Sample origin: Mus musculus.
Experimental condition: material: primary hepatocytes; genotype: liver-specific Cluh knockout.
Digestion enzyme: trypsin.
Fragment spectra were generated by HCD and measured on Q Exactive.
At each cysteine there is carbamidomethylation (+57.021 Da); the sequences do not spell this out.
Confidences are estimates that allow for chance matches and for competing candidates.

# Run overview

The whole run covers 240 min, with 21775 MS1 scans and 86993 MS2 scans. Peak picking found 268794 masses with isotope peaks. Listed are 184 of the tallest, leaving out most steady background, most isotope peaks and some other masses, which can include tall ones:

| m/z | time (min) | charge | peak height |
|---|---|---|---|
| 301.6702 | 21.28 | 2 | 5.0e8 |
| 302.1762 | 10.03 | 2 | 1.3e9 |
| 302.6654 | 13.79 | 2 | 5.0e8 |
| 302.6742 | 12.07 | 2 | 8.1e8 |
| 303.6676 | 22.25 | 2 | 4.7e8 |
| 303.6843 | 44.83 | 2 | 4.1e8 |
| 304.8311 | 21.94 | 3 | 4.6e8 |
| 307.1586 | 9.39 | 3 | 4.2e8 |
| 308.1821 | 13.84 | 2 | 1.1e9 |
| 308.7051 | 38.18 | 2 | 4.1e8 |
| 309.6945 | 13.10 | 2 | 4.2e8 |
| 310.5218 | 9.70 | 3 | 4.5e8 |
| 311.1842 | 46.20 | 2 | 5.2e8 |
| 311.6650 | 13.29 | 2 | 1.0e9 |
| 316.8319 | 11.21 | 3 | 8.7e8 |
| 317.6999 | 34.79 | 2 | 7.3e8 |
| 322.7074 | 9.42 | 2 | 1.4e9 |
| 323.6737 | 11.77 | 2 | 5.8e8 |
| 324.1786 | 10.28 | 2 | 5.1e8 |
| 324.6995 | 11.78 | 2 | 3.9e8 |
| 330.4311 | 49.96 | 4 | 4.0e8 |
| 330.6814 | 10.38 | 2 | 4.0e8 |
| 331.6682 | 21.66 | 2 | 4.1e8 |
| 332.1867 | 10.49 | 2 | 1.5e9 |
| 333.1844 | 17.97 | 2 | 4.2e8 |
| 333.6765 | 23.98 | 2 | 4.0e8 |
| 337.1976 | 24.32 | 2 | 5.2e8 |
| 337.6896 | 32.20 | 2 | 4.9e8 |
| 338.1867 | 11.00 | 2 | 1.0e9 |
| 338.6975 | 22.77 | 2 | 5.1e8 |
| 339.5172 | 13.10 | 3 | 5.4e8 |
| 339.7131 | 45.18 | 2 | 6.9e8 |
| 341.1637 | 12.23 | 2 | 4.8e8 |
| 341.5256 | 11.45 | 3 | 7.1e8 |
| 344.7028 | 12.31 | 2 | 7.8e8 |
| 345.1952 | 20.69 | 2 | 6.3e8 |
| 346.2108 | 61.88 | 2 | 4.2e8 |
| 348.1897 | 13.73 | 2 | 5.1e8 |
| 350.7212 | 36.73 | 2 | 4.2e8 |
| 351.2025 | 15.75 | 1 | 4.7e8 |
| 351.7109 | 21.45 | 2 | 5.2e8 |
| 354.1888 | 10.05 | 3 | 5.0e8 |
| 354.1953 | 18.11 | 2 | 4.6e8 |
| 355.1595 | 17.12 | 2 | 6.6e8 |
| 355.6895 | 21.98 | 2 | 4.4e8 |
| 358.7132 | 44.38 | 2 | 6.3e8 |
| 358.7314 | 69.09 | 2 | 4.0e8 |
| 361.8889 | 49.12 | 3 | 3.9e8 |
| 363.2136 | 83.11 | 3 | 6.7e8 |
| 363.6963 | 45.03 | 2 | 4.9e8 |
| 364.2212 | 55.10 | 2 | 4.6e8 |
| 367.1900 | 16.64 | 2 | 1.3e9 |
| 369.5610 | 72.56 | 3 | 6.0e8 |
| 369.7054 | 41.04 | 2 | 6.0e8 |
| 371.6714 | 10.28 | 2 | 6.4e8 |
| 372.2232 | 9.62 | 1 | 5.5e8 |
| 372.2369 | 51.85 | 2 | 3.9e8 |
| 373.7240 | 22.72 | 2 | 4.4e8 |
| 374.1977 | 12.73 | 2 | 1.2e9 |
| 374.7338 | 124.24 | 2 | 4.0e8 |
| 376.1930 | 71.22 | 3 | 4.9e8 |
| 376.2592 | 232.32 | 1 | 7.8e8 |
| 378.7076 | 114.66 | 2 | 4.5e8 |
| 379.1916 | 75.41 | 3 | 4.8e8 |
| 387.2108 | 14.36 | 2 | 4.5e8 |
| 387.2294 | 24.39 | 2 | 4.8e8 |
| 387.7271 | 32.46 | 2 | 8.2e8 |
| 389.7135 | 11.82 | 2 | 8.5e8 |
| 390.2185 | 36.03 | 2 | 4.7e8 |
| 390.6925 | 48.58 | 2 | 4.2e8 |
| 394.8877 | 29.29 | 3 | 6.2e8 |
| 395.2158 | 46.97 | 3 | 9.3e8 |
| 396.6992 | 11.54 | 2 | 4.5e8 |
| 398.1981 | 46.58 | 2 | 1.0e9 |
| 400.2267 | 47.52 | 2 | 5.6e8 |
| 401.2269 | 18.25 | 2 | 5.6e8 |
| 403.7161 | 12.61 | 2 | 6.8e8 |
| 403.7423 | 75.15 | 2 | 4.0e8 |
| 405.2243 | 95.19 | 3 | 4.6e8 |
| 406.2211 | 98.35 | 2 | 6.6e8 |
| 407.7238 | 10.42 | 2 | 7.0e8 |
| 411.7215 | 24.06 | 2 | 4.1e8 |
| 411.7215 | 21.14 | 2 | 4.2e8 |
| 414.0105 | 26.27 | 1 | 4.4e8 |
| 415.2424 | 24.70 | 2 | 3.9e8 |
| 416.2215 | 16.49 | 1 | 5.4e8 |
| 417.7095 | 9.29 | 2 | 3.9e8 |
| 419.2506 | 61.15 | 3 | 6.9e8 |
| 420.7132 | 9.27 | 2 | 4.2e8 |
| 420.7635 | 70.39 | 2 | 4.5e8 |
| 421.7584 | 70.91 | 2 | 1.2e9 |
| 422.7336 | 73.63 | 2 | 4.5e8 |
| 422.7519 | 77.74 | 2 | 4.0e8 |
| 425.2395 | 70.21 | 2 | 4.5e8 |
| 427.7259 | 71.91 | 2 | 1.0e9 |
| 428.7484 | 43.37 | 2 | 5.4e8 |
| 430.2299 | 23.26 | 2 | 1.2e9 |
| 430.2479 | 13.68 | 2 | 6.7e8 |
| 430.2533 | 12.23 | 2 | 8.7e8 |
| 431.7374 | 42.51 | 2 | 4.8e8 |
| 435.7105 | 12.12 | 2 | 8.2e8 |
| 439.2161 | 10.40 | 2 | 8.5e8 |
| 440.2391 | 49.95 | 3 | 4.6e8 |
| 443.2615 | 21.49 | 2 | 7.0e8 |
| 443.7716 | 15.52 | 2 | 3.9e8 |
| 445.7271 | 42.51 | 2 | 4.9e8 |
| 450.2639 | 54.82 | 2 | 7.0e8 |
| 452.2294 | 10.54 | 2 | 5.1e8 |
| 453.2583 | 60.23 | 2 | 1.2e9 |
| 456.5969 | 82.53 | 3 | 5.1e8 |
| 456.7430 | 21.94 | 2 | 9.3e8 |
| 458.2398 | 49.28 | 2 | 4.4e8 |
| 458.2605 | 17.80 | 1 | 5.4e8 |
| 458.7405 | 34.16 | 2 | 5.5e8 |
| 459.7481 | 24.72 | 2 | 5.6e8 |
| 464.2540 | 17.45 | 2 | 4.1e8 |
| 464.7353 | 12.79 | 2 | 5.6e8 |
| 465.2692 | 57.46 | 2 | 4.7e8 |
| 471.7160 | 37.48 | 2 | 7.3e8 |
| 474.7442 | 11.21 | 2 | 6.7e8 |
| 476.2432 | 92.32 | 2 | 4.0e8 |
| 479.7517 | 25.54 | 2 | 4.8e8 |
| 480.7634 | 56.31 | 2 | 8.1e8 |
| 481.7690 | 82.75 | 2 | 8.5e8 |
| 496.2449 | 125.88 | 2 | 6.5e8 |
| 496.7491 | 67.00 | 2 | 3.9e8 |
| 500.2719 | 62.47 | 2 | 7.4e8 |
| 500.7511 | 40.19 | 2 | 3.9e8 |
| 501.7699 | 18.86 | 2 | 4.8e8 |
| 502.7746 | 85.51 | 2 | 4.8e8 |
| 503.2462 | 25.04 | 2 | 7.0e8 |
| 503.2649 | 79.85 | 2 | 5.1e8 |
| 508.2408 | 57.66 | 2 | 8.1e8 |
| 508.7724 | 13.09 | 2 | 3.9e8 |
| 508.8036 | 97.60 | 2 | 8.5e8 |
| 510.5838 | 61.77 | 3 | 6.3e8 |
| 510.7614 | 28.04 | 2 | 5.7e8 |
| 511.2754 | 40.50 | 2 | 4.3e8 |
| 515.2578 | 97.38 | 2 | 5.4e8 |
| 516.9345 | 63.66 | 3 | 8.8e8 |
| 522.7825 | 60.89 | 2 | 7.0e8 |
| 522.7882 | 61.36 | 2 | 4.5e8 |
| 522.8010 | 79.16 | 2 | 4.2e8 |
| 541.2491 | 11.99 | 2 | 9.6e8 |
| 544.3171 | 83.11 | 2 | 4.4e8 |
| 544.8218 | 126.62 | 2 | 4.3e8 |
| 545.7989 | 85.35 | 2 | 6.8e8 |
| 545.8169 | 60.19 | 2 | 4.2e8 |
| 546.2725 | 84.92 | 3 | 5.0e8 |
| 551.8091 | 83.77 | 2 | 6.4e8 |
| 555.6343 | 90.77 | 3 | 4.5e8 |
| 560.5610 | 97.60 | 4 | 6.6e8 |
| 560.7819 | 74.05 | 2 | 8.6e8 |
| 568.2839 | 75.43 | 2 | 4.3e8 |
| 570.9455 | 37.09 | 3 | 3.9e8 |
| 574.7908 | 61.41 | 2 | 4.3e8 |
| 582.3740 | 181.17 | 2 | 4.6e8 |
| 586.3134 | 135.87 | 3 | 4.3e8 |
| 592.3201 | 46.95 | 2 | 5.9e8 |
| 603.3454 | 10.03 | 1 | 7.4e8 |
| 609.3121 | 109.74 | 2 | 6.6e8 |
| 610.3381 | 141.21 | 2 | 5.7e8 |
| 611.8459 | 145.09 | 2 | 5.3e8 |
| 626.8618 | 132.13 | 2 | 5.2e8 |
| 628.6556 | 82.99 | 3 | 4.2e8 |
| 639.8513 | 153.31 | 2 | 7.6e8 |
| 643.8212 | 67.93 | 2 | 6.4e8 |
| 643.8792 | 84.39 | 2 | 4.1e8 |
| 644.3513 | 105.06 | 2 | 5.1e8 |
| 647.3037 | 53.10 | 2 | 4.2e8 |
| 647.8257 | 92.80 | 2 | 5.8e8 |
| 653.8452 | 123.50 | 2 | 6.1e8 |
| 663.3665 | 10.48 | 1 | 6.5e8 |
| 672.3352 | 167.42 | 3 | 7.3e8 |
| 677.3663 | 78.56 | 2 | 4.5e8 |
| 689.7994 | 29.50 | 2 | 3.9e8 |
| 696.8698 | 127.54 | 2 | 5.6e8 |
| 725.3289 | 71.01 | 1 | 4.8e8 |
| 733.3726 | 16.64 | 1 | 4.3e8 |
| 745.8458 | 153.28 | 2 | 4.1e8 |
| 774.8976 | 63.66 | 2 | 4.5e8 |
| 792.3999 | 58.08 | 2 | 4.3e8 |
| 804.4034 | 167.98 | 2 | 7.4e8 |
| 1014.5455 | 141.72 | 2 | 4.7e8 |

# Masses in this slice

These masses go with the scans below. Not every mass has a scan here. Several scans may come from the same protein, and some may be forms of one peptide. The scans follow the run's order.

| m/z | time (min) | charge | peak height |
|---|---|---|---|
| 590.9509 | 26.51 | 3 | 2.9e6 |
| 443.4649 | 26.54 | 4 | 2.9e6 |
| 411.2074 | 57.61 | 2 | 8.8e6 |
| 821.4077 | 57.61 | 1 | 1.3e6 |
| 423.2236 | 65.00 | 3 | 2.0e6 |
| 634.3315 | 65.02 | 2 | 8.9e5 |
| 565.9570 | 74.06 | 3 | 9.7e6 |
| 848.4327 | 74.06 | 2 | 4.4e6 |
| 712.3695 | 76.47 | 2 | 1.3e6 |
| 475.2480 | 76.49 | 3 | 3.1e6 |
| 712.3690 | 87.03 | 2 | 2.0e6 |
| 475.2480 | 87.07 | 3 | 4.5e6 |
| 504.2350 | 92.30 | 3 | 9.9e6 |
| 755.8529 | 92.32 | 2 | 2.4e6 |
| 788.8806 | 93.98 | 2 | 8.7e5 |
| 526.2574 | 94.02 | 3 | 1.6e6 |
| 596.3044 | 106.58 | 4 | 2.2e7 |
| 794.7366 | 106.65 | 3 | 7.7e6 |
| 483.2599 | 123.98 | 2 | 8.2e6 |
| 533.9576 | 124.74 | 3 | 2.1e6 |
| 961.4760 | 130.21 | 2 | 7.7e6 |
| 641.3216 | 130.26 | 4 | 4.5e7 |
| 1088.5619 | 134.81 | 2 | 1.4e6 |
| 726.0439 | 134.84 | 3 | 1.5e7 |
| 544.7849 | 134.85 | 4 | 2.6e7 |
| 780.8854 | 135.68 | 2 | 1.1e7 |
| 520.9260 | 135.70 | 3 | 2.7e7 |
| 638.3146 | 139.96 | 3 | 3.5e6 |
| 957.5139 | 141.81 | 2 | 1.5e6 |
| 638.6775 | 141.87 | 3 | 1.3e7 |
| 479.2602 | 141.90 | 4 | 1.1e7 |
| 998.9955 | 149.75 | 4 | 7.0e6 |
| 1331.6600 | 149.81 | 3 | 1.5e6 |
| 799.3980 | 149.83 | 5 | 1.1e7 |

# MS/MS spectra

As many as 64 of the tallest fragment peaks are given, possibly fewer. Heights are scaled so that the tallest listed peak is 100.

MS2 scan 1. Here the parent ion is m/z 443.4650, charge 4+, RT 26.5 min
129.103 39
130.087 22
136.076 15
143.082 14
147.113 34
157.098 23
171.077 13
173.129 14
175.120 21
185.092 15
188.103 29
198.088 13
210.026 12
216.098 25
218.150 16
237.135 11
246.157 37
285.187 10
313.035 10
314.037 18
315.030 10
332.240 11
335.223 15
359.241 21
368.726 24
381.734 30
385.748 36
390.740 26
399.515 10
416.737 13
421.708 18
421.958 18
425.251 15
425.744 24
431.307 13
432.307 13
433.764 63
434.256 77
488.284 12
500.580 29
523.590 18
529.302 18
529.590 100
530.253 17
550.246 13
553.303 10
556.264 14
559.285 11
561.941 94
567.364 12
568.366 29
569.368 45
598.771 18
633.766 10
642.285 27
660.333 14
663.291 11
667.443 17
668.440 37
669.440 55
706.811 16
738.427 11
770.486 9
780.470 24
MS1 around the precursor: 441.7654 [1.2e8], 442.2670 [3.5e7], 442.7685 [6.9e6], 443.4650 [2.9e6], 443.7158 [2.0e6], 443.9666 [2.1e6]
Labelled peaks: 157.098 a2; 175.120 y1; 185.092 b2; 246.157 y2; 359.241 y3; 421.708 y15⁴⁺; 421.958 y15⁴⁺ 13C; 488.284 y4; 500.580 y13³⁺; 529.590 y14³⁺; 556.264 b10²⁺; 561.941 y15³⁺; 642.285 b12²⁺; 660.333 y6; 706.811 b13²⁺
Call: SPSPGRREEDGDELAR
Confidence: 99%
Source protein: Oxygen-dependent coproporphyrinogen-III oxidase, mitochondrial (Cpox, P36552)

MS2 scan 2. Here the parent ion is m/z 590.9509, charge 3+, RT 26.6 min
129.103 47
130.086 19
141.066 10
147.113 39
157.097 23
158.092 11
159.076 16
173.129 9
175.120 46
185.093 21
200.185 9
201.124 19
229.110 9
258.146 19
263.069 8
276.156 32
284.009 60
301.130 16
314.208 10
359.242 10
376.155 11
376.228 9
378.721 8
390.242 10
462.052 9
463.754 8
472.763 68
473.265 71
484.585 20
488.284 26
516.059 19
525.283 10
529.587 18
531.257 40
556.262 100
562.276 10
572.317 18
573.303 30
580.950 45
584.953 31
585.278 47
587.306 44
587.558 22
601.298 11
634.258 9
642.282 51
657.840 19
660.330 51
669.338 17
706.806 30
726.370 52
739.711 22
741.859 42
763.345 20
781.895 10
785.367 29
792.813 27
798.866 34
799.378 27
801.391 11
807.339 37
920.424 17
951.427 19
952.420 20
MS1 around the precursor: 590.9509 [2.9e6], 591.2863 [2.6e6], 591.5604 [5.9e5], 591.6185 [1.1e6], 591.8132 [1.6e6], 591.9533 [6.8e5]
The same neutral mass as scan 1, in a different charge state and at about the same time. The peaks in common include that scan's b10²⁺, b12²⁺, b13²⁺, y1, y3, y4, y6 and y14³⁺.
Labelled peaks: 157.097 a2; 158.092 y1-NH3; 175.120 y1; 185.093 b2; 359.242 y3; 488.284 y4; 529.587 y14³⁺; 556.262 b10²⁺; 584.953 parent-H2O³⁺; 585.278 parent-NH3³⁺; 642.282 b12²⁺; 660.330 y6; 706.806 b13²⁺; 741.859 y13-NH3²⁺; 763.345 b14²⁺; 785.367 y14-NH3²⁺; 798.866 b15²⁺
Call: SPSPGRREEDGDELAR
Confidence: 90%
Source protein: Oxygen-dependent coproporphyrinogen-III oxidase, mitochondrial (Cpox, P36552)

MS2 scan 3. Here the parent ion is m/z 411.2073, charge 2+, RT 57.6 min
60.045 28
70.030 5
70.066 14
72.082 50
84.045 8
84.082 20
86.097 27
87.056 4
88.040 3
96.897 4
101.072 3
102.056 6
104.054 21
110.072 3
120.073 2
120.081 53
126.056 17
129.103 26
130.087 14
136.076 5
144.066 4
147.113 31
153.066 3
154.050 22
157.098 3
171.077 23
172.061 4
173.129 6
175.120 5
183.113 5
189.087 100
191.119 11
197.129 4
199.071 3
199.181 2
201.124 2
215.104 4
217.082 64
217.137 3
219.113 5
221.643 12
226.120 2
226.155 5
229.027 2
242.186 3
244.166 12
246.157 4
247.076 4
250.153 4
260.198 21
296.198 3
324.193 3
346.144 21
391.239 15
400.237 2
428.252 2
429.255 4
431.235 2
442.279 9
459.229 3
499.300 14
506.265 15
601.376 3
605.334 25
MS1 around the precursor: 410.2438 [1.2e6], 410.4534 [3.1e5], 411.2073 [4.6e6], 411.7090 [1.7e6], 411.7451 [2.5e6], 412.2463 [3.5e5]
Labelled peaks: 60.045 a1; 72.082 immonium V; 84.045 immonium E-H2O; 84.082 immonium K-NH3; 86.097 immonium L/I; 88.040 immonium D; 102.056 immonium E; 104.054 immonium M; 129.103 y1-H2O; 130.087 y1-NH3; 147.113 y1; 189.087 a2; 199.071 b2-H2O; 215.104 internal VD; 217.082 b2; 242.186 y2-H2O; 247.076 internal DM; 260.198 y2; 346.144 internal VDM; 391.239 y3; 459.229 internal VDML; 506.265 y4; 605.334 y5
Call: SEVDMLK
Confidence: 99%
Source protein: Annexin A2 (Anxa2, P07356)

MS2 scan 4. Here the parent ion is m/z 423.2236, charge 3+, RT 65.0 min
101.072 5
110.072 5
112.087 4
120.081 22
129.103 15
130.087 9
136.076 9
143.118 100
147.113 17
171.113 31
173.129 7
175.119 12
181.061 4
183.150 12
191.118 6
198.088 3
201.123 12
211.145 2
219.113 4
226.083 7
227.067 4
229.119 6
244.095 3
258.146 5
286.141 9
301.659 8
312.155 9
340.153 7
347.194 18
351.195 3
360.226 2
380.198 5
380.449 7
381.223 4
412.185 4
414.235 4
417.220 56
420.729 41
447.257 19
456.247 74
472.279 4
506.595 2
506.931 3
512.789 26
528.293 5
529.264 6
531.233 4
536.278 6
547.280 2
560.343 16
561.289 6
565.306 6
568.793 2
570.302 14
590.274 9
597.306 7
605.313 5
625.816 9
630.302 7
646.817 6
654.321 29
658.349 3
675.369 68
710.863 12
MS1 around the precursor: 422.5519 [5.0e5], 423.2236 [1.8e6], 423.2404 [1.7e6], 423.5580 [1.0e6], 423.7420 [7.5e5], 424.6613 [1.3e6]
Labelled peaks: 101.072 a1; 112.087 immonium R-NH3; 120.081 immonium F; 136.076 immonium Y; 175.119 y1; 226.083 b2-H2O; 227.067 b2-NH3; 244.095 b2; 340.153 b3-NH3; 347.194 y5²⁺; 417.220 parent-H2O³⁺; 420.729 y6²⁺; 456.247 y7²⁺; 512.789 y8²⁺; 547.280 b9²⁺; 570.302 y9²⁺; 605.313 y4-NH3
Call: QDIAFAYQRR
Confidence: 99%
Source protein: Annexin A2 (Anxa2, P07356)
Likely co-fragmented peptide: GLDISNVK [z=2] - 147.113 y1; 171.113 b2; 286.141 b3; 360.226 y3; 447.257 y4; 560.343 y5; 675.369 y6

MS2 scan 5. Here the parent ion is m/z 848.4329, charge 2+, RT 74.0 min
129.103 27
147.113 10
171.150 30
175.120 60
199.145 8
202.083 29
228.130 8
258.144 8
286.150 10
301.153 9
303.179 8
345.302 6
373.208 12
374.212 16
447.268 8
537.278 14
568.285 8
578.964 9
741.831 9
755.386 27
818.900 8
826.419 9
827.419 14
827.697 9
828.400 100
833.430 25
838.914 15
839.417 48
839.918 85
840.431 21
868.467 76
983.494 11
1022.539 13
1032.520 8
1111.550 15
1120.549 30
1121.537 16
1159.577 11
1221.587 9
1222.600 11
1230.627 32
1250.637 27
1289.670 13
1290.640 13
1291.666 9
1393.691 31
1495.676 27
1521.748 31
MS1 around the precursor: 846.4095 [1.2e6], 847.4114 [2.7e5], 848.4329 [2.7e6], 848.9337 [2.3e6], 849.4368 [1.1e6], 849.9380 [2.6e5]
Labelled peaks: 175.120 y1; 202.083 b2; 286.150 y2-NH3; 301.153 b3; 303.179 y2; 537.278 y4; 568.285 b5-NH3; 755.386 y6; 828.400 b7; 839.918 parent-NH3²⁺; 868.467 y7; 983.494 y8; 1111.550 y9; 1159.577 b10; 1230.627 b11; 1250.637 y10-NH3; 1393.691 b12; 1521.748 b13
Call: SNVQRQDIAFAYQR
Confidence: 99%
Source protein: Annexin A2 (Anxa2, P07356)

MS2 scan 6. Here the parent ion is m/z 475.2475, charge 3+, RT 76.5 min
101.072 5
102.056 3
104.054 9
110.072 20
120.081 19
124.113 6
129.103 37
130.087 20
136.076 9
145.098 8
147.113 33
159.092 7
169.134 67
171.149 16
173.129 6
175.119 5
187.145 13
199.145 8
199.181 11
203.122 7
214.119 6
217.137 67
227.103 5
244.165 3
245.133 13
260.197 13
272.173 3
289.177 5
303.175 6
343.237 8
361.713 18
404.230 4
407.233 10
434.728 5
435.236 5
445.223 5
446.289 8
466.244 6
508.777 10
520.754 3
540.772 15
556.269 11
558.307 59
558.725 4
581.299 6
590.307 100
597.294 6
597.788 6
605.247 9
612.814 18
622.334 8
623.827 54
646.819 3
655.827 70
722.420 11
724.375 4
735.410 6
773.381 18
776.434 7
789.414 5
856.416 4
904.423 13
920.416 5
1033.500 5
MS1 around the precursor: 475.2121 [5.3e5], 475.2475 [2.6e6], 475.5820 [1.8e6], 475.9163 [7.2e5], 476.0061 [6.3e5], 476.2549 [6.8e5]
Labelled peaks: 102.056 immonium E; 104.054 immonium M; 129.103 y1-H2O; 130.087 y1-NH3; 147.113 y1; 217.137 a2; 245.133 b2; 260.197 y2; 343.237 y3-CH4SO; 407.233 y3; 540.772 y9²⁺; 558.307 y10-CH4SO²⁺; 581.299 y10-H2O²⁺; 590.307 y10²⁺; 623.827 y11-CH4SO²⁺; 646.819 y11-H2O²⁺; 655.827 y11²⁺
Call: IMVSRSEVDM[Oxidation]LK
Confidence: 98%
Source protein: Annexin A2 (Anxa2, P07356)

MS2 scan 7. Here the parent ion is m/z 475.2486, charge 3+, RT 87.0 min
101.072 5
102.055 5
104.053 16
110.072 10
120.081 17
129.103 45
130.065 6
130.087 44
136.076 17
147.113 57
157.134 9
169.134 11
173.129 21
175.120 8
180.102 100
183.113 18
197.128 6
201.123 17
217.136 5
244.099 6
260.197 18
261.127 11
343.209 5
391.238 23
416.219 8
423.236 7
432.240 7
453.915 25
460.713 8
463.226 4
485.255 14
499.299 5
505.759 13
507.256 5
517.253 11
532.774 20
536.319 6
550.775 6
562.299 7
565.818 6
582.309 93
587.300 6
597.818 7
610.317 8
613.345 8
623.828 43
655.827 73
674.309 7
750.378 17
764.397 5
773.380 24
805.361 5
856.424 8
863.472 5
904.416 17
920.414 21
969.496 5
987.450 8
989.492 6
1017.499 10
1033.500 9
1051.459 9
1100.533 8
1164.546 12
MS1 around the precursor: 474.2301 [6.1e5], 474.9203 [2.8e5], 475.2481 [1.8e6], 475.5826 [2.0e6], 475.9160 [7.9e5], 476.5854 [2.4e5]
The same precursor as scan 6, but 11 min later. A modification may sit on another residue here, which would move the fragments between the two sites. Recurring here: scan 6's y1, y2 and y11²⁺.
Labelled peaks: 102.055 immonium E; 104.053 immonium M; 129.103 y1-H2O; 130.087 y1-NH3; 147.113 y1; 197.128 b2-CH4SO; 260.197 y2; 261.127 b2; 343.209 internal VSR; 391.238 y3; 453.915 parent-CH4SO³⁺; 517.253 b9²⁺; 532.774 y9²⁺; 582.309 y10²⁺; 623.828 y11-CH4SO²⁺; 655.827 y11²⁺; 969.496 b9-CH4SO; 1033.500 b9; 1164.546 b10
Call: IM[Oxidation]VSRSEVDMLK
Confidence: 99%
Source protein: Annexin A2 (Anxa2, P07356)

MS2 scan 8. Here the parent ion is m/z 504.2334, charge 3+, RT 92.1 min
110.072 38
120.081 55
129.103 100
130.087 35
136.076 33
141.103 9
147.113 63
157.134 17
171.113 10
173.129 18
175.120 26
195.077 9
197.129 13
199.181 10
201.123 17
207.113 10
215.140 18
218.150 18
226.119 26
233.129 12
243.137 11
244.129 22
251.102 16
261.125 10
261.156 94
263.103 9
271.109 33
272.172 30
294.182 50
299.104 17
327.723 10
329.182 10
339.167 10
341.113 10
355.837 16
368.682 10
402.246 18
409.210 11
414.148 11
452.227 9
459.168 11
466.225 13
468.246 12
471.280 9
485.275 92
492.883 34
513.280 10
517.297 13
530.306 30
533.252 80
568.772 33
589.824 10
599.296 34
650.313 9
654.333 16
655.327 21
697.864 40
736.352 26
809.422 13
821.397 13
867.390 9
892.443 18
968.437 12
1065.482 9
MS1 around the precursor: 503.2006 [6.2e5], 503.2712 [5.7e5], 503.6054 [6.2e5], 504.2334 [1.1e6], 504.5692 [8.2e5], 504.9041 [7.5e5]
Labelled peaks: 110.072 immonium H; 120.081 immonium F; 136.076 immonium Y; 175.120 y1; 195.077 b2-NH3; 368.682 y5²⁺; 452.227 y3; 466.225 y11³⁺; 533.252 y8²⁺; 568.772 y9²⁺; 599.296 y4; 650.313 y10²⁺; 736.352 y5; 867.390 y6; 968.437 y7; 1065.482 y8
Call: NPYAPTMHFNYR
Confidence: 99%
Source protein: Oxygen-dependent coproporphyrinogen-III oxidase, mitochondrial (Cpox, P36552)

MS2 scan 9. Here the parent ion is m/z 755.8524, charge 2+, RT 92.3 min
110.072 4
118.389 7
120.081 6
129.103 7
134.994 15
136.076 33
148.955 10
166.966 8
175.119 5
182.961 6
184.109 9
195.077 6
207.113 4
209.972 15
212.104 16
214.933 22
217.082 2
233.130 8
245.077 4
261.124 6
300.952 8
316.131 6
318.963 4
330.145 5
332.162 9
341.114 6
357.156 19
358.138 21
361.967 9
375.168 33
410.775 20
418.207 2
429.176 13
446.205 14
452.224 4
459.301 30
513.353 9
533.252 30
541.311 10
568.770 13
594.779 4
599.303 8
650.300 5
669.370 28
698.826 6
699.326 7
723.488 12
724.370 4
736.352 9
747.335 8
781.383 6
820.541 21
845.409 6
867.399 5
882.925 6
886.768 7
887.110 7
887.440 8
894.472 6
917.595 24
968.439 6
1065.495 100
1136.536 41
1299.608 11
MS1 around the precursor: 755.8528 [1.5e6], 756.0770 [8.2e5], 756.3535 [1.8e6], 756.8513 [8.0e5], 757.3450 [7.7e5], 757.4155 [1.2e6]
The same neutral mass as scan 8, at another charge and at about the same time. Shared peaks include that scan's y4, y5, y6, y7, y8, y8²⁺, y9²⁺ and y10²⁺.
Labelled peaks: 110.072 immonium H; 120.081 immonium F; 136.076 immonium Y; 175.119 y1; 184.109 a2; 195.077 b2-NH3; 212.104 b2; 233.130 internal PY-CO; 261.124 internal PY; 332.162 internal PYA; 357.156 b3-H2O; 358.138 b3-NH3; 375.168 b3; 418.207 a4; 429.176 b4-NH3; 446.205 b4; 452.224 y3; 533.252 y8²⁺; 568.770 y9²⁺; 599.303 y4; 650.300 y10²⁺; 698.826 y11²⁺; 699.326 y11²⁺ 13C; 736.352 y5; 747.335 parent-NH3²⁺; 867.399 y6; 968.439 y7; 1065.495 y8; 1136.536 y9; 1299.608 y10
Call: NPYAPTMHFNYR
Confidence: 99%
Source protein: Oxygen-dependent coproporphyrinogen-III oxidase, mitochondrial (Cpox, P36552)

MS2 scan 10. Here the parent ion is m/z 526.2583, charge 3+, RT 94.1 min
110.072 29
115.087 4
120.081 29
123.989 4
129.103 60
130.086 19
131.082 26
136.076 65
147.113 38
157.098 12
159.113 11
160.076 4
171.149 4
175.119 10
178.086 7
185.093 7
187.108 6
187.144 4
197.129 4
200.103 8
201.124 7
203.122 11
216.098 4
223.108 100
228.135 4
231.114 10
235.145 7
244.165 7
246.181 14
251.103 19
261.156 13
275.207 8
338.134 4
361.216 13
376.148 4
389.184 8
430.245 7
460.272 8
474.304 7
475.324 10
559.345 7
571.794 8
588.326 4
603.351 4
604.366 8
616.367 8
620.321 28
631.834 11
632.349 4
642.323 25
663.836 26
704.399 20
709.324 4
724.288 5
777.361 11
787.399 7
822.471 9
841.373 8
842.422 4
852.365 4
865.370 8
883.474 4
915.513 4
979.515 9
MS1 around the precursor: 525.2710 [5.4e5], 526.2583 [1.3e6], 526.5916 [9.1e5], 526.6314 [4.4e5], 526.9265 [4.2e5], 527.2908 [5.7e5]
Labelled peaks: 129.103 y1-H2O; 130.086 y1-NH3; 136.076 immonium Y; 147.113 y1; 157.098 internal SP-CO; 185.093 internal SP; 201.124 internal SI; 223.108 a2; 251.103 b2; 275.207 y2; 338.134 b3; 376.148 internal PYD; 475.324 y4; 571.794 y9²⁺; 604.366 y5; 620.321 y10²⁺; 631.834 y11-CH4SO²⁺; 663.836 y11²⁺; 915.513 y8-CH4SO; 979.515 y8
Call: SYSPYDM[Oxidation]LESIKK
Confidence: 99%
Source protein: Annexin A2 (Anxa2, P07356)
Likely co-fragmented peptide: ERLDQPMTEIVSR [z=3] - 175.119 y1; 474.304 y4; 603.351 y5; 642.323 b5; 704.399 y6

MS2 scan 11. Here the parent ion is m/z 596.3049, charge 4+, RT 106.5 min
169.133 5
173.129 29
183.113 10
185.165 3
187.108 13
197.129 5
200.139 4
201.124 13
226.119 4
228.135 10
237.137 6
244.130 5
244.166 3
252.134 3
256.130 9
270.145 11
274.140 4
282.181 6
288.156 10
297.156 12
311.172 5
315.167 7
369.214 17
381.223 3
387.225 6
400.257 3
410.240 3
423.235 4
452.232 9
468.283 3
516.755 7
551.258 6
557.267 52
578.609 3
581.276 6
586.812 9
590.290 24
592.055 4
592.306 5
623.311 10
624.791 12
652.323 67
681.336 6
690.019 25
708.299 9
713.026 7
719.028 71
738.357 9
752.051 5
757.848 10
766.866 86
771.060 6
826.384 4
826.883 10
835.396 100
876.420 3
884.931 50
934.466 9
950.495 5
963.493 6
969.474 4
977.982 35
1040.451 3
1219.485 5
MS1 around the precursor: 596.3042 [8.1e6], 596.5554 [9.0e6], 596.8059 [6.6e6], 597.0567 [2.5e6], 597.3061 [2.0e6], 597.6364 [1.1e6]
Labelled peaks: 173.129 internal SI-CO; 183.113 internal SI-H2O; 187.108 internal VS; 200.139 a3; 201.124 internal SI; 226.119 internal GVS-H2O; 228.135 b3; 237.137 internal VH; 244.130 internal GVS; 270.145 internal SIS-H2O; 288.156 internal SIS; 297.156 b4-H2O; 315.167 b4; 387.225 internal VSIS; 410.240 b5-H2O; 423.235 internal SVVH; 452.232 y8²⁺; 516.755 y9²⁺; 557.267 y15³⁺; 581.276 y10²⁺; 590.290 y16³⁺; 623.311 y17³⁺; 624.791 y11²⁺; 652.323 y18³⁺; 681.336 y12²⁺; 690.019 y19³⁺; 719.028 y20³⁺; 738.357 y13²⁺; 752.051 y21³⁺; 766.866 y14²⁺; 771.060 y22³⁺; 826.384 y15-H2O²⁺; 826.883 y15-NH3²⁺; 835.396 y15²⁺; 876.420 y16-NH3²⁺; 884.931 y16²⁺; 934.466 y17²⁺; 969.474 y18-NH3²⁺; 977.982 y18²⁺
Call: AGVSISVVHGNLSEEAANQMRGR
Confidence: 99%
Source protein: Oxygen-dependent coproporphyrinogen-III oxidase, mitochondrial (Cpox, P36552)

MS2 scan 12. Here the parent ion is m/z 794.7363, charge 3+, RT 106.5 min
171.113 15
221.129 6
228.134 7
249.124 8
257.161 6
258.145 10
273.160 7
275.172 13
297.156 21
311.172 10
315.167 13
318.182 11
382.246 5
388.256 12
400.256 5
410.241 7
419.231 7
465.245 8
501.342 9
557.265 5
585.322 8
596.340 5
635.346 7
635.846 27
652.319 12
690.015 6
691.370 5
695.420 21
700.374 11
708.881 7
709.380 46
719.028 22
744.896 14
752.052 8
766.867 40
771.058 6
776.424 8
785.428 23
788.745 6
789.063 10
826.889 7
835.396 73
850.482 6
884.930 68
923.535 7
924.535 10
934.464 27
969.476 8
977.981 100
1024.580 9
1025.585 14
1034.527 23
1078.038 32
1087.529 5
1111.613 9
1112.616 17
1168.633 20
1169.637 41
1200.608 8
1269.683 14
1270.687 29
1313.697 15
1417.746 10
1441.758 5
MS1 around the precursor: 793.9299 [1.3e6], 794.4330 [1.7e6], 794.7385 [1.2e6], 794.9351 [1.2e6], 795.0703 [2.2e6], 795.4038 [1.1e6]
Same neutral mass as scan 11, at another charge and at about the same time. The peaks in common include scan 11's y14²⁺, y15²⁺, y16²⁺, y17²⁺, y18²⁺, y20³⁺, y21³⁺ and y22³⁺.
Labelled peaks: 228.134 b3; 297.156 b4-H2O; 315.167 b4; 410.241 b5-H2O; 596.340 b7-H2O; 719.028 y20³⁺; 752.052 y21³⁺; 766.867 y14²⁺; 771.058 y22³⁺; 789.063 parent-NH3³⁺; 826.889 y15-NH3²⁺; 835.396 y15²⁺; 850.482 b9; 884.930 y16²⁺; 934.464 y17²⁺; 969.476 y18-NH3²⁺; 977.981 y18²⁺; 1034.527 y19²⁺; 1078.038 y20²⁺
Call: AGVSISVVHGNLSEEAANQMRGR
Confidence: 90%
Source protein: Oxygen-dependent coproporphyrinogen-III oxidase, mitochondrial (Cpox, P36552)
Likely co-fragmented peptide: VAFTGSTEVGHLIQK [z=2] - 171.113 b2; 275.172 y2; 318.182 b3; 388.256 y3; 419.231 b4; 501.342 y4; 695.420 y6; 923.535 y8; 1024.580 y9; 1111.613 y10; 1168.633 y11; 1269.683 y12

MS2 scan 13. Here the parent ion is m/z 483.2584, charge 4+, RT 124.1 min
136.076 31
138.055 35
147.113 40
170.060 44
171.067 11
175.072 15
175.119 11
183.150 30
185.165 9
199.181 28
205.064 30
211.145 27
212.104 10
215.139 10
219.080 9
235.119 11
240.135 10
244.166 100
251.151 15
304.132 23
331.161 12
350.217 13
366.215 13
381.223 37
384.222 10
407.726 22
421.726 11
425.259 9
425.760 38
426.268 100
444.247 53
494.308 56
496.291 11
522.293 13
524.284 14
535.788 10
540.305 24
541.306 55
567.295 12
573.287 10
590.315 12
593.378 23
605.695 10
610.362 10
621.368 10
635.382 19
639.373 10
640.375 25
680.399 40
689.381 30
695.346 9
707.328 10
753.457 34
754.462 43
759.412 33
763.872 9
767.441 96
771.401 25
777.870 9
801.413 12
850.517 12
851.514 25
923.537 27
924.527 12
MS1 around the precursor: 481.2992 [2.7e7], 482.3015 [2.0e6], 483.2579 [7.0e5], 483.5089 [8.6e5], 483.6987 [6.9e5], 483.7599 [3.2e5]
Labelled peaks: 147.113 y1; 175.072 a2; 244.166 y2; 304.132 internal M[Oxidation]GV; 331.161 b3; 350.217 internal VIH; 381.223 y3; 384.222 y7²⁺; 421.726 b8-H2O²⁺; 444.247 b4; 494.308 y4; 535.788 y10²⁺; 541.306 b5; 573.287 b11-H2O²⁺; 593.378 y5; 680.399 y6; 767.441 y7; 771.401 b7-H2O; 923.537 y9
Call: DSKLPFTAM[Oxidation]GVSSVIHPK
Confidence: 99%
Source protein: Oxygen-dependent coproporphyrinogen-III oxidase, mitochondrial (Cpox, P36552)

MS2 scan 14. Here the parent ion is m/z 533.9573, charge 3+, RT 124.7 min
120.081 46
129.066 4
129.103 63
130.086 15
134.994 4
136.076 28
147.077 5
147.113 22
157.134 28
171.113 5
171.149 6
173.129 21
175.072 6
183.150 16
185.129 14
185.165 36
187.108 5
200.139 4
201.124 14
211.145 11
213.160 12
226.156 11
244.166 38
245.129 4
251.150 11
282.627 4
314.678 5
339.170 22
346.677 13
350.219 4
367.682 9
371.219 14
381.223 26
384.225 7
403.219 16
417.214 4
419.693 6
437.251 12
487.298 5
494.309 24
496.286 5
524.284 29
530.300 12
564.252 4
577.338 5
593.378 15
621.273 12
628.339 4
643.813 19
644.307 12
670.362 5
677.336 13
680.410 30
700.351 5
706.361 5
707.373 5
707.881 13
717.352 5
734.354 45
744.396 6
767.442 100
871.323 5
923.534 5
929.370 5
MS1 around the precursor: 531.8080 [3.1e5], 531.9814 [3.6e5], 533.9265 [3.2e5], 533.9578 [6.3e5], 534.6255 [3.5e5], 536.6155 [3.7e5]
Relative to scan 13, the neutral mass is about 330.15 Da lighter. The peaks in common include that scan's y2, y3, y4, y5, y6, y7, y7²⁺ and y9. Moved by the same mass: scan 13's b5 to 211.145 (b2 here).
Labelled peaks: 120.081 immonium F; 129.103 y1-H2O; 130.086 y1-NH3; 147.077 internal SS-CO; 147.113 y1; 175.072 internal SS; 183.150 a2; 185.165 internal VI-CO; 187.108 internal VS; 211.145 b2; 213.160 internal VI; 226.156 y2-H2O; 244.166 y2; 245.129 internal PF; 251.150 internal IH; 350.219 internal VIH; 381.223 y3; 384.225 y7²⁺; 417.214 internal PFTA; 437.251 internal SVIH; 494.309 y4; 530.300 b5; 564.252 internal PFTAM[Oxidation]; 593.378 y5; 621.273 internal PFTAM[Oxidation]G; 670.362 b7-CH4SO; 677.336 b6; 680.410 y6; 706.361 a7; 734.354 b7; 767.442 y7; 923.534 y9
Call: LPFTAM[Oxidation]GVSSVIHPK
Confidence: 99%
Source protein: Oxygen-dependent coproporphyrinogen-III oxidase, mitochondrial (Cpox, P36552)

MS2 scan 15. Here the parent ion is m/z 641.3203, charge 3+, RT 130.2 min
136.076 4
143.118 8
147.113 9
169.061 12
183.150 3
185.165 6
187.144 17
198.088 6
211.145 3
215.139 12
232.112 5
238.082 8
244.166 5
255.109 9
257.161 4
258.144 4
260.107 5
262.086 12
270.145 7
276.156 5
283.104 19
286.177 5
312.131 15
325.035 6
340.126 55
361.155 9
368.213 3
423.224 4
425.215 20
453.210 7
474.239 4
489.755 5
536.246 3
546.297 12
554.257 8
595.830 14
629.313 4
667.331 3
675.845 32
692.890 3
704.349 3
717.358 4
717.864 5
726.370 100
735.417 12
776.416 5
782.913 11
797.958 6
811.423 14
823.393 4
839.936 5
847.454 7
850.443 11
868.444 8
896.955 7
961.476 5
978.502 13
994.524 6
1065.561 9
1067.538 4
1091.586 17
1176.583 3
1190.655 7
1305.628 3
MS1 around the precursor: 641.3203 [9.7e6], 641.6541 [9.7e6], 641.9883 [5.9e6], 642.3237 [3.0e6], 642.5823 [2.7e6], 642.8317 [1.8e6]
Labelled peaks: 147.113 y1; 169.061 b2-H2O; 187.144 internal IT-CO; 215.139 internal IT; 232.112 internal CV-CO; 258.144 y2-H2O; 260.107 internal CV; 262.086 internal TC; 276.156 y2; 283.104 b4-H2O; 340.126 b5-H2O; 361.155 internal TCV; 368.213 y6²⁺; 423.224 y3; 453.210 b6-H2O; 474.239 internal ITCV; 489.755 y8²⁺; 546.297 y9²⁺; 554.257 b7-H2O; 595.830 y10²⁺; 667.331 y11-NH3²⁺; 675.845 y11²⁺; 717.358 y12-H2O²⁺; 717.864 y12-NH3²⁺; 726.370 y12²⁺; 735.417 y6; 782.913 y13²⁺; 811.423 y14²⁺; 839.936 y15²⁺; 850.443 y7; 868.444 y16²⁺; 896.955 y17²⁺; 961.476 y8-NH3; 978.502 y8; 1091.586 y9; 1190.655 y10
Call: EGGGGITCVLQDGRVFEK
Confidence: 99%
Source protein: Oxygen-dependent coproporphyrinogen-III oxidase, mitochondrial (Cpox, P36552)

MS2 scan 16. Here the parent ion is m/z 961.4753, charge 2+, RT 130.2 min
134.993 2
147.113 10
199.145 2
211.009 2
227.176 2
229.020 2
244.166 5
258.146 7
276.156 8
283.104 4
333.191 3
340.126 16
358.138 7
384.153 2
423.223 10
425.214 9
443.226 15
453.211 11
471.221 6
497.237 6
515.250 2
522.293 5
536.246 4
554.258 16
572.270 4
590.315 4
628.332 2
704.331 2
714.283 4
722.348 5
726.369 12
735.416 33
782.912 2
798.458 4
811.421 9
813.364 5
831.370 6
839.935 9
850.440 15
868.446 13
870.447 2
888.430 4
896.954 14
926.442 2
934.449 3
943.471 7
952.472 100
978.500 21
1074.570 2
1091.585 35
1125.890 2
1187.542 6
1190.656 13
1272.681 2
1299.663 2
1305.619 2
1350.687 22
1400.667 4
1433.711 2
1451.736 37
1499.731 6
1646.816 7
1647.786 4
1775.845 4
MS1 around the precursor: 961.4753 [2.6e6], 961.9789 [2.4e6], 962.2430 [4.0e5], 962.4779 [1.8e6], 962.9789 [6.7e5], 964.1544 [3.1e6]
Same neutral mass as scan 15, at another charge and at about the same time. Shared peaks include scan 15's y9, y10, y12²⁺, y13²⁺, y14²⁺, y15²⁺, y16²⁺ and y17²⁺.
Labelled peaks: 147.113 y1; 258.146 y2-H2O; 276.156 y2; 283.104 b4-H2O; 340.126 b5-H2O; 358.138 b5; 423.223 y3; 443.226 a6; 453.211 b6-H2O; 471.221 b6; 522.293 y4; 554.258 b7-H2O; 572.270 b7; 714.283 b8-H2O; 726.369 y12²⁺; 735.416 y6; 782.912 y13²⁺; 811.421 y14²⁺; 813.364 b9-H2O; 831.370 b9; 839.935 y15²⁺; 850.440 y7; 868.446 y16²⁺; 888.430 b17²⁺; 896.954 y17²⁺; 926.442 b10-H2O; 952.472 parent-H2O²⁺; 978.500 y8; 1074.570 y9-NH3; 1091.585 y9; 1187.542 b12; 1190.656 y10; 1350.687 y11; 1400.667 b14; 1433.711 y12-H2O; 1451.736 y12; 1499.731 b15; 1646.816 b16; 1775.845 b17
Call: EGGGGITCVLQDGRVFEK
Confidence: 99%
Source protein: Oxygen-dependent coproporphyrinogen-III oxidase, mitochondrial (Cpox, P36552)

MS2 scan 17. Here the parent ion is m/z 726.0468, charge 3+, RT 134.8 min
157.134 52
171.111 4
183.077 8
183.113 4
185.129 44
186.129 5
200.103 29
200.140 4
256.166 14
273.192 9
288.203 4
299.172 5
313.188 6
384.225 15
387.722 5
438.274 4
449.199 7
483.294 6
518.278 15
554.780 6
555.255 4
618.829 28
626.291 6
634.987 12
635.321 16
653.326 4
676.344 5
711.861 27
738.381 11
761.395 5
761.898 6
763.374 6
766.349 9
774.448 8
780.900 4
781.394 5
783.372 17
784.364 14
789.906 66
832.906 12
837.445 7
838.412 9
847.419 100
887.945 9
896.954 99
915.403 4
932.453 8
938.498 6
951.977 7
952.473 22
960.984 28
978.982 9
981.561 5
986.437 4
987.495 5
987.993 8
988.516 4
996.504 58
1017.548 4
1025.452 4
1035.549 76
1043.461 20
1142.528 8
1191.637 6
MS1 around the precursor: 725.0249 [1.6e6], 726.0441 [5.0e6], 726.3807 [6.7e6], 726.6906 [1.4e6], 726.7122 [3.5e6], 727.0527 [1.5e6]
Labelled peaks: 157.134 a2; 185.129 b2; 200.103 internal AQ; 256.166 b3; 299.172 internal AQV; 313.188 internal LAQ; 384.225 b4; 387.722 y5²⁺; 483.294 b5; 618.829 y9²⁺; 676.344 y10²⁺; 711.861 y11²⁺; 761.395 y12²⁺; 761.898 y12²⁺ 13C; 780.900 y13-H2O²⁺; 781.394 y13-NH3²⁺; 789.906 y13²⁺; 838.412 y14-H2O²⁺; 847.419 y14²⁺; 887.945 y15-H2O²⁺; 896.954 y15²⁺; 951.977 y16-H2O²⁺; 952.473 y16-NH3²⁺; 960.984 y16²⁺; 987.495 y17-H2O²⁺; 987.993 y17-NH3²⁺; 996.504 y17²⁺
Call: ALAQVDGVADFTVDRWERK
Confidence: 99%
Source protein: Oxygen-dependent coproporphyrinogen-III oxidase, mitochondrial (Cpox, P36552)

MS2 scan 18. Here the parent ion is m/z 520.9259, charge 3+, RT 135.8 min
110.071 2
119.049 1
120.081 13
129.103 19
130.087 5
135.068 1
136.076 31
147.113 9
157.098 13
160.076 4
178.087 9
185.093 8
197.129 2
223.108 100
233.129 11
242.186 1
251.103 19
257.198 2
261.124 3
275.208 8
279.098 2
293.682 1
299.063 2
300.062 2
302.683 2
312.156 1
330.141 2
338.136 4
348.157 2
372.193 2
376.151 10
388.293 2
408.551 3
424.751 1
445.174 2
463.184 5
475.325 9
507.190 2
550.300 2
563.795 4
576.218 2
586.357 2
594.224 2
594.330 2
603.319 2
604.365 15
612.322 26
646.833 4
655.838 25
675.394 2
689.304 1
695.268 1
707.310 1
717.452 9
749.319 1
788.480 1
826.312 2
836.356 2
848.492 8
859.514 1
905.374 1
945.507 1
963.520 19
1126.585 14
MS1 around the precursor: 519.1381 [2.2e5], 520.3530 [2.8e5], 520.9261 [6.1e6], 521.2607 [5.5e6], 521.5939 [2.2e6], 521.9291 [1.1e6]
Compared with scan 10, the neutral mass is about 16.00 Da lighter. Shared peaks include scan 10's b2, b3, y1, y2, y4 and y5. Shifted by that mass, divided by the ion's charge: scan 10's y8 to 963.520, y9²⁺ to 563.795, y10²⁺ to 612.322, y11²⁺ to 655.838.
Labelled peaks: 129.103 y1-H2O; 130.087 y1-NH3; 136.076 immonium Y; 147.113 y1; 157.098 internal SP-CO; 185.093 internal SP; 223.108 a2; 233.129 internal PY-CO; 242.186 internal IK; 251.103 b2; 257.198 y2-H2O; 261.124 internal PY; 275.208 y2; 279.098 internal YD; 293.682 y5-H2O²⁺; 338.136 b3; 348.157 internal YSP; 376.151 internal PYD; 388.293 y3; 408.551 y10³⁺; 424.751 y7²⁺; 463.184 internal SPYD; 475.325 y4; 507.190 internal PYDM; 563.795 y9²⁺; 586.357 y5-H2O; 603.319 y10-H2O²⁺; 604.365 y5; 612.322 y10²⁺; 646.833 y11-H2O²⁺; 655.838 y11²⁺; 695.268 b6-H2O; 717.452 y6; 749.319 internal PYDMLE; 826.312 b7-H2O; 848.492 y7; 945.507 y8-H2O; 963.520 y8; 1126.585 y9
Call: SYSPYDMLESIKK
Confidence: 99%
Source protein: Annexin A2 (Anxa2, P07356)

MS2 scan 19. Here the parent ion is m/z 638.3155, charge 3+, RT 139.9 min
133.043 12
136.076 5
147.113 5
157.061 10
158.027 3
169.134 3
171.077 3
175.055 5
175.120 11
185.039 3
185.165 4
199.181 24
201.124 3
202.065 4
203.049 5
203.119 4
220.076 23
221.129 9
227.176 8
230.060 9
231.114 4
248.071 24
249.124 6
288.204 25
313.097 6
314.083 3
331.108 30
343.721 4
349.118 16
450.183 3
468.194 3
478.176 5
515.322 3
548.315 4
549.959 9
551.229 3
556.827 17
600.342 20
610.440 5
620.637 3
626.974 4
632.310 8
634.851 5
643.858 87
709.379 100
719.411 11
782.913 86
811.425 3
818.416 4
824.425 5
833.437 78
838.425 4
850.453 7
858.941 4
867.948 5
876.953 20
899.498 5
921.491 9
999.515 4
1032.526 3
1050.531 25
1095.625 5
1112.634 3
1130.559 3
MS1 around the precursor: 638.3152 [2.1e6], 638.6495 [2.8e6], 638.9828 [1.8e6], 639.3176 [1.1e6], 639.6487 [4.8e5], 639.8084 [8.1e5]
Labelled peaks: 133.043 a1; 175.120 y1; 201.124 internal VT; 220.076 a2; 221.129 internal TF-CO; 230.060 b2-H2O; 231.114 internal TF-H2O; 248.071 b2; 249.124 internal TF; 288.204 y2; 331.108 b3-H2O; 343.721 y5²⁺; 349.118 b3; 478.176 b4-H2O; 548.315 y9-NH3²⁺; 556.827 y9²⁺; 600.342 y10²⁺; 632.310 parent-H2O³⁺; 634.851 y11-H2O²⁺; 643.858 y11²⁺; 709.379 y12²⁺; 782.913 y13²⁺; 824.425 y14-H2O²⁺; 833.437 y14²⁺; 867.948 y15-H2O²⁺; 876.953 y15²⁺; 899.498 y7-NH3; 1095.625 y9-NH3
Call: CSTFMSSPVTELRELR
Confidence: 99%
Source protein: Oxygen-dependent coproporphyrinogen-III oxidase, mitochondrial (Cpox, P36552)

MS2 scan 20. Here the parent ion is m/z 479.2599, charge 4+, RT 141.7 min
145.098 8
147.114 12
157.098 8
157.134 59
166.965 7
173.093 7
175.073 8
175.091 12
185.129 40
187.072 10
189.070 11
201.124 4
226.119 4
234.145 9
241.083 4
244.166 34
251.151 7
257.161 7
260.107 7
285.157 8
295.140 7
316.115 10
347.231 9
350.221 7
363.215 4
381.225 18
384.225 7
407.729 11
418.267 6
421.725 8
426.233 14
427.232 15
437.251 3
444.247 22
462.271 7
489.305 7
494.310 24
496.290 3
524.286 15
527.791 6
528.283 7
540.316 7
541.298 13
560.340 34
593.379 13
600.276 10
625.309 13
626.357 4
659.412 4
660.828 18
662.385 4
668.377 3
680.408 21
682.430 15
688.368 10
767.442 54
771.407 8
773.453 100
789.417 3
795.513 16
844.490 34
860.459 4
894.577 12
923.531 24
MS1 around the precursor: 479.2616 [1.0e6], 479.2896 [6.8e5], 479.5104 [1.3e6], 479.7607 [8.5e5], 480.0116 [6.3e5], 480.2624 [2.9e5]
Relative to scan 13, the neutral mass is about 15.99 Da lighter. The peaks in common include scan 13's y2, y3, y4, y5, y6, y7, y7²⁺ and y9. Moved by the same mass, divided by the ion's charge: scan 13's y10²⁺ to 527.791.
Labelled peaks: 147.114 y1; 175.073 a2; 244.166 y2; 260.107 internal AMG; 350.221 internal VIH; 363.215 y3-H2O; 381.225 y3; 384.225 y7²⁺; 421.725 b8-H2O²⁺; 426.233 b4-H2O; 437.251 internal SVIH; 444.247 b4; 462.271 y9²⁺; 494.310 y4; 527.791 y10²⁺; 541.298 b5; 593.379 y5; 680.408 y6; 688.368 b6; 767.442 y7; 771.407 b7-H2O; 789.417 b7; 860.459 b8; 923.531 y9
Call: DSKLPFTAMGVSSVIHPK
Confidence: 99%
Source protein: Oxygen-dependent coproporphyrinogen-III oxidase, mitochondrial (Cpox, P36552)

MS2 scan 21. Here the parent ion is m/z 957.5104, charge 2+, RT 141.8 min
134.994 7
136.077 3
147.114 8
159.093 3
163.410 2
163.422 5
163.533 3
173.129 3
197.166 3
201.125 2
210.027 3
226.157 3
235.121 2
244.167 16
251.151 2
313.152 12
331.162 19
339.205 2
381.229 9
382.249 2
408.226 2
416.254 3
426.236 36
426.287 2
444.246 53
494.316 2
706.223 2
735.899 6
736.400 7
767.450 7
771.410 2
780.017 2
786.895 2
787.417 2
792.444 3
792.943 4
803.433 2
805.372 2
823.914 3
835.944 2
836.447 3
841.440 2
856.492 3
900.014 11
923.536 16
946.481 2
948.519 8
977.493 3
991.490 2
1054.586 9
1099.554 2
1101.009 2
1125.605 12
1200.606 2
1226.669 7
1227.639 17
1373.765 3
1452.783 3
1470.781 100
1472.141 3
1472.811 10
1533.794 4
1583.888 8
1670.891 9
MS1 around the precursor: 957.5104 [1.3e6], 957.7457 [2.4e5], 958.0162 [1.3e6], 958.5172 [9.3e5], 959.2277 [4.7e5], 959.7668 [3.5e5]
The same neutral mass as scan 20, at another charge and at about the same time. The peaks in common include scan 20's b4, y1, y2, y3, y4, y7 and y9.
Labelled peaks: 147.114 y1; 226.157 y2-H2O; 235.121 internal HP; 244.167 y2; 251.151 internal IH; 313.152 b3-H2O; 331.162 b3; 381.229 y3; 416.254 a4; 426.236 b4-H2O; 444.246 b4; 494.316 y4; 735.899 y14²⁺; 736.400 y14²⁺ 13C; 767.450 y7; 771.410 b7-H2O; 792.444 y15²⁺; 792.943 y15²⁺ 13C; 835.944 b16²⁺; 836.447 b16²⁺ 13C; 856.492 y16²⁺; 900.014 y17²⁺; 923.536 y9; 948.519 parent-H2O²⁺; 991.490 b9; 1054.586 y10; 1125.605 y11; 1226.669 y12; 1373.765 y13; 1452.783 y14-H2O; 1470.781 y14; 1533.794 b15; 1583.888 y15; 1670.891 b16
Call: DSKLPFTAMGVSSVIHPK
Confidence: 99%
Source protein: Oxygen-dependent coproporphyrinogen-III oxidase, mitochondrial (Cpox, P36552)

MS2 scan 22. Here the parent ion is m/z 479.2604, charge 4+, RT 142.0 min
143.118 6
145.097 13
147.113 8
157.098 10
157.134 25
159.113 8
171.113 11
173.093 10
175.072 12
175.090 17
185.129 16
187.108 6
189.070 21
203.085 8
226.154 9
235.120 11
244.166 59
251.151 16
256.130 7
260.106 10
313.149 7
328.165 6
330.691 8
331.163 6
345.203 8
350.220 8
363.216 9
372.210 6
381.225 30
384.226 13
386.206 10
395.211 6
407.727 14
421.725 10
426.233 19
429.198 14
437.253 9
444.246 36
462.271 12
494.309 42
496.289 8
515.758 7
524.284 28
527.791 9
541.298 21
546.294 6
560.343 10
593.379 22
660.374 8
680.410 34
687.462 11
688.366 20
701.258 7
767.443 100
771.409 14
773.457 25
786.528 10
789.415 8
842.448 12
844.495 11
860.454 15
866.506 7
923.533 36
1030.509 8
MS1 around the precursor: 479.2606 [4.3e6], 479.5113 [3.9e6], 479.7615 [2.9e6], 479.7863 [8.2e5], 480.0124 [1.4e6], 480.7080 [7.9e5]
Same precursor as scan 20 and at about the same time. Recurring here: scan 20's y4, y5, y6, y7, y7²⁺, y9, y9²⁺ and y10²⁺.
Labelled peaks: 145.097 internal TA-CO; 147.113 y1; 157.098 internal GV; 159.113 internal VS-CO; 173.093 internal TA; 175.072 a2; 175.090 internal AM-CO; 187.108 internal VS; 189.070 internal MG; 203.085 internal AM; 226.154 y2-H2O; 235.120 internal HP; 244.166 y2; 251.151 internal IH; 260.106 internal AMG; 313.149 b3-H2O; 331.163 b3; 350.220 internal VIH; 363.216 y3-H2O; 381.225 y3; 384.226 y7²⁺; 386.206 b7-H2O²⁺; 395.211 b7²⁺; 421.725 b8-H2O²⁺; 426.233 b4-H2O; 437.253 internal SVIH; 444.246 b4; 462.271 y9²⁺; 494.309 y4; 515.758 b10-H2O²⁺; 527.791 y10²⁺; 541.298 b5; 593.379 y5; 660.374 a6; 680.410 y6; 688.366 b6; 767.443 y7; 771.409 b7-H2O; 789.415 b7; 842.448 b8-H2O; 860.454 b8; 866.506 y8; 923.533 y9; 1030.509 b10-H2O
Call: DSKLPFTAMGVSSVIHPK
Confidence: 99%
Source protein: Oxygen-dependent coproporphyrinogen-III oxidase, mitochondrial (Cpox, P36552)

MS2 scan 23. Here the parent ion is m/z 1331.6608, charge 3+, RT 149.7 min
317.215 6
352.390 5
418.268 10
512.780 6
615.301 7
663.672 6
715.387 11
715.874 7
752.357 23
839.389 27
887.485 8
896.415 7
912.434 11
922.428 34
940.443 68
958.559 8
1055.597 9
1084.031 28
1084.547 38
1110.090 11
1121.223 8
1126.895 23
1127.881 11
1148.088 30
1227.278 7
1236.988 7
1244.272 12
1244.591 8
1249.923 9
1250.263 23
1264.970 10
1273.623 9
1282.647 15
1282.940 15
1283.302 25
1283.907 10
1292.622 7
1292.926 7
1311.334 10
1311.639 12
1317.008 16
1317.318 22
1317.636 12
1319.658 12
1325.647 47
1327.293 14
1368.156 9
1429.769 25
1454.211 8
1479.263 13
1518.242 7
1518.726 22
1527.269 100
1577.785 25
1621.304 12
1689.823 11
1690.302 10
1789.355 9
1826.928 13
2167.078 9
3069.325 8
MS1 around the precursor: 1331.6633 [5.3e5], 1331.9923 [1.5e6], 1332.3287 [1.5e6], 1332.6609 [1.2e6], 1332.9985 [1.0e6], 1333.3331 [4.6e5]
Labelled peaks: 317.215 y3; 418.268 y4; 615.301 b6; 715.387 y13²⁺; 752.357 b7; 839.389 b8; 922.428 b9-H2O; 940.443 b9; 958.559 y9; 1084.031 y19²⁺; 1148.088 y20²⁺; 1292.622 b13; 1325.647 parent-H2O³⁺; 1429.769 y13; 1518.242 y28-H2O²⁺; 1518.726 y28-NH3²⁺; 1527.269 y28²⁺; 1577.785 y29²⁺; 1621.304 y30²⁺; 1689.823 y31²⁺; 1826.928 b18; 2167.078 y19
Call: LSLEGDHSTPPSAYGSVKPYTNFDAERDALNIETAVK
Confidence: 90%
Source protein: Annexin A2 (Anxa2, P07356)

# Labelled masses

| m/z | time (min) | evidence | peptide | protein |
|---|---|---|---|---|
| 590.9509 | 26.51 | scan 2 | SPSPGRREEDGDELAR | Cpox |
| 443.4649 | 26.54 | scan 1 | SPSPGRREEDGDELAR | Cpox |
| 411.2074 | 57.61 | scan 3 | SEVDMLK | Anxa2 |
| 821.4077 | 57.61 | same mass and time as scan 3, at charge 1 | SEVDMLK | Anxa2 |
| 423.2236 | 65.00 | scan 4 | QDIAFAYQRR | Anxa2 |
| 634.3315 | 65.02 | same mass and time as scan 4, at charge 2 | QDIAFAYQRR | Anxa2 |
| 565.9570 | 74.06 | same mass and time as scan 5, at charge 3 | SNVQRQDIAFAYQR | Anxa2 |
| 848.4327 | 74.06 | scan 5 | SNVQRQDIAFAYQR | Anxa2 |
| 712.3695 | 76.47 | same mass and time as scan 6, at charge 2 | IMVSRSEVDM[Oxidation]LK | Anxa2 |
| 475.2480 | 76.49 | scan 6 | IMVSRSEVDM[Oxidation]LK | Anxa2 |
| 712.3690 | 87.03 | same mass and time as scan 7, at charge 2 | IM[Oxidation]VSRSEVDMLK | Anxa2 |
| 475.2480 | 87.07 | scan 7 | IM[Oxidation]VSRSEVDMLK | Anxa2 |
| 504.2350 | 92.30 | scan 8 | NPYAPTMHFNYR | Cpox |
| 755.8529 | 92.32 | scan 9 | NPYAPTMHFNYR | Cpox |
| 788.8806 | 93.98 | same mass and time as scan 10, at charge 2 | SYSPYDM[Oxidation]LESIKK | Anxa2 |
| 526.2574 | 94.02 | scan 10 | SYSPYDM[Oxidation]LESIKK | Anxa2 |
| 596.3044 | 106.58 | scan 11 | AGVSISVVHGNLSEEAANQMRGR | Cpox |
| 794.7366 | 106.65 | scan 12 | AGVSISVVHGNLSEEAANQMRGR | Cpox |
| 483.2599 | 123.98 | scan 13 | DSKLPFTAM[Oxidation]GVSSVIHPK | Cpox |
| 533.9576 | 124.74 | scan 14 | LPFTAM[Oxidation]GVSSVIHPK | Cpox |
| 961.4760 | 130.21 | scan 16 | EGGGGITCVLQDGRVFEK | Cpox |
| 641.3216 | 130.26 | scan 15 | EGGGGITCVLQDGRVFEK | Cpox |
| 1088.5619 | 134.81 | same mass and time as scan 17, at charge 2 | ALAQVDGVADFTVDRWERK | Cpox |
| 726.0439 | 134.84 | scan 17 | ALAQVDGVADFTVDRWERK | Cpox |
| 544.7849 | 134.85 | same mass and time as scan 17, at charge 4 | ALAQVDGVADFTVDRWERK | Cpox |
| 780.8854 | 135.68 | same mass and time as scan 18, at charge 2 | SYSPYDMLESIKK | Anxa2 |
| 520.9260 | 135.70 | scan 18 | SYSPYDMLESIKK | Anxa2 |
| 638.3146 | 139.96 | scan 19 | CSTFMSSPVTELRELR | Cpox |
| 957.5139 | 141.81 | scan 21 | DSKLPFTAMGVSSVIHPK | Cpox |
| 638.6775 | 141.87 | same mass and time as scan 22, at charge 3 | DSKLPFTAMGVSSVIHPK | Cpox |
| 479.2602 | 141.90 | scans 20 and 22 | DSKLPFTAMGVSSVIHPK | Cpox |
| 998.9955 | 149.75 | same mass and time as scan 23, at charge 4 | LSLEGDHSTPPSAYGSVKPYTNFDAERDALNIETAVK | Anxa2 |
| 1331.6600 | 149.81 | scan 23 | LSLEGDHSTPPSAYGSVKPYTNFDAERDALNIETAVK | Anxa2 |
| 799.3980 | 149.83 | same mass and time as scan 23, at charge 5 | LSLEGDHSTPPSAYGSVKPYTNFDAERDALNIETAVK | Anxa2 |

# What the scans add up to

- Scans 1, 2, 8, 9, 11, 12, 13, 14, 15, 16, 17, 19, 20, 21 and 22: 8 peptides of Oxygen-dependent coproporphyrinogen-III oxidase, mitochondrial (Cpox, P36552). These scans cover residues 99-114, 116-131, 155-214 and 222-251 of its 443 residues.
- Scans 3, 4, 5, 6, 7, 10, 18 and 23: 6 peptides of Annexin A2 (Anxa2, P07356). These scans cover residues 11-47, 64-78, 234-246 and 291-302 of its 339 residues.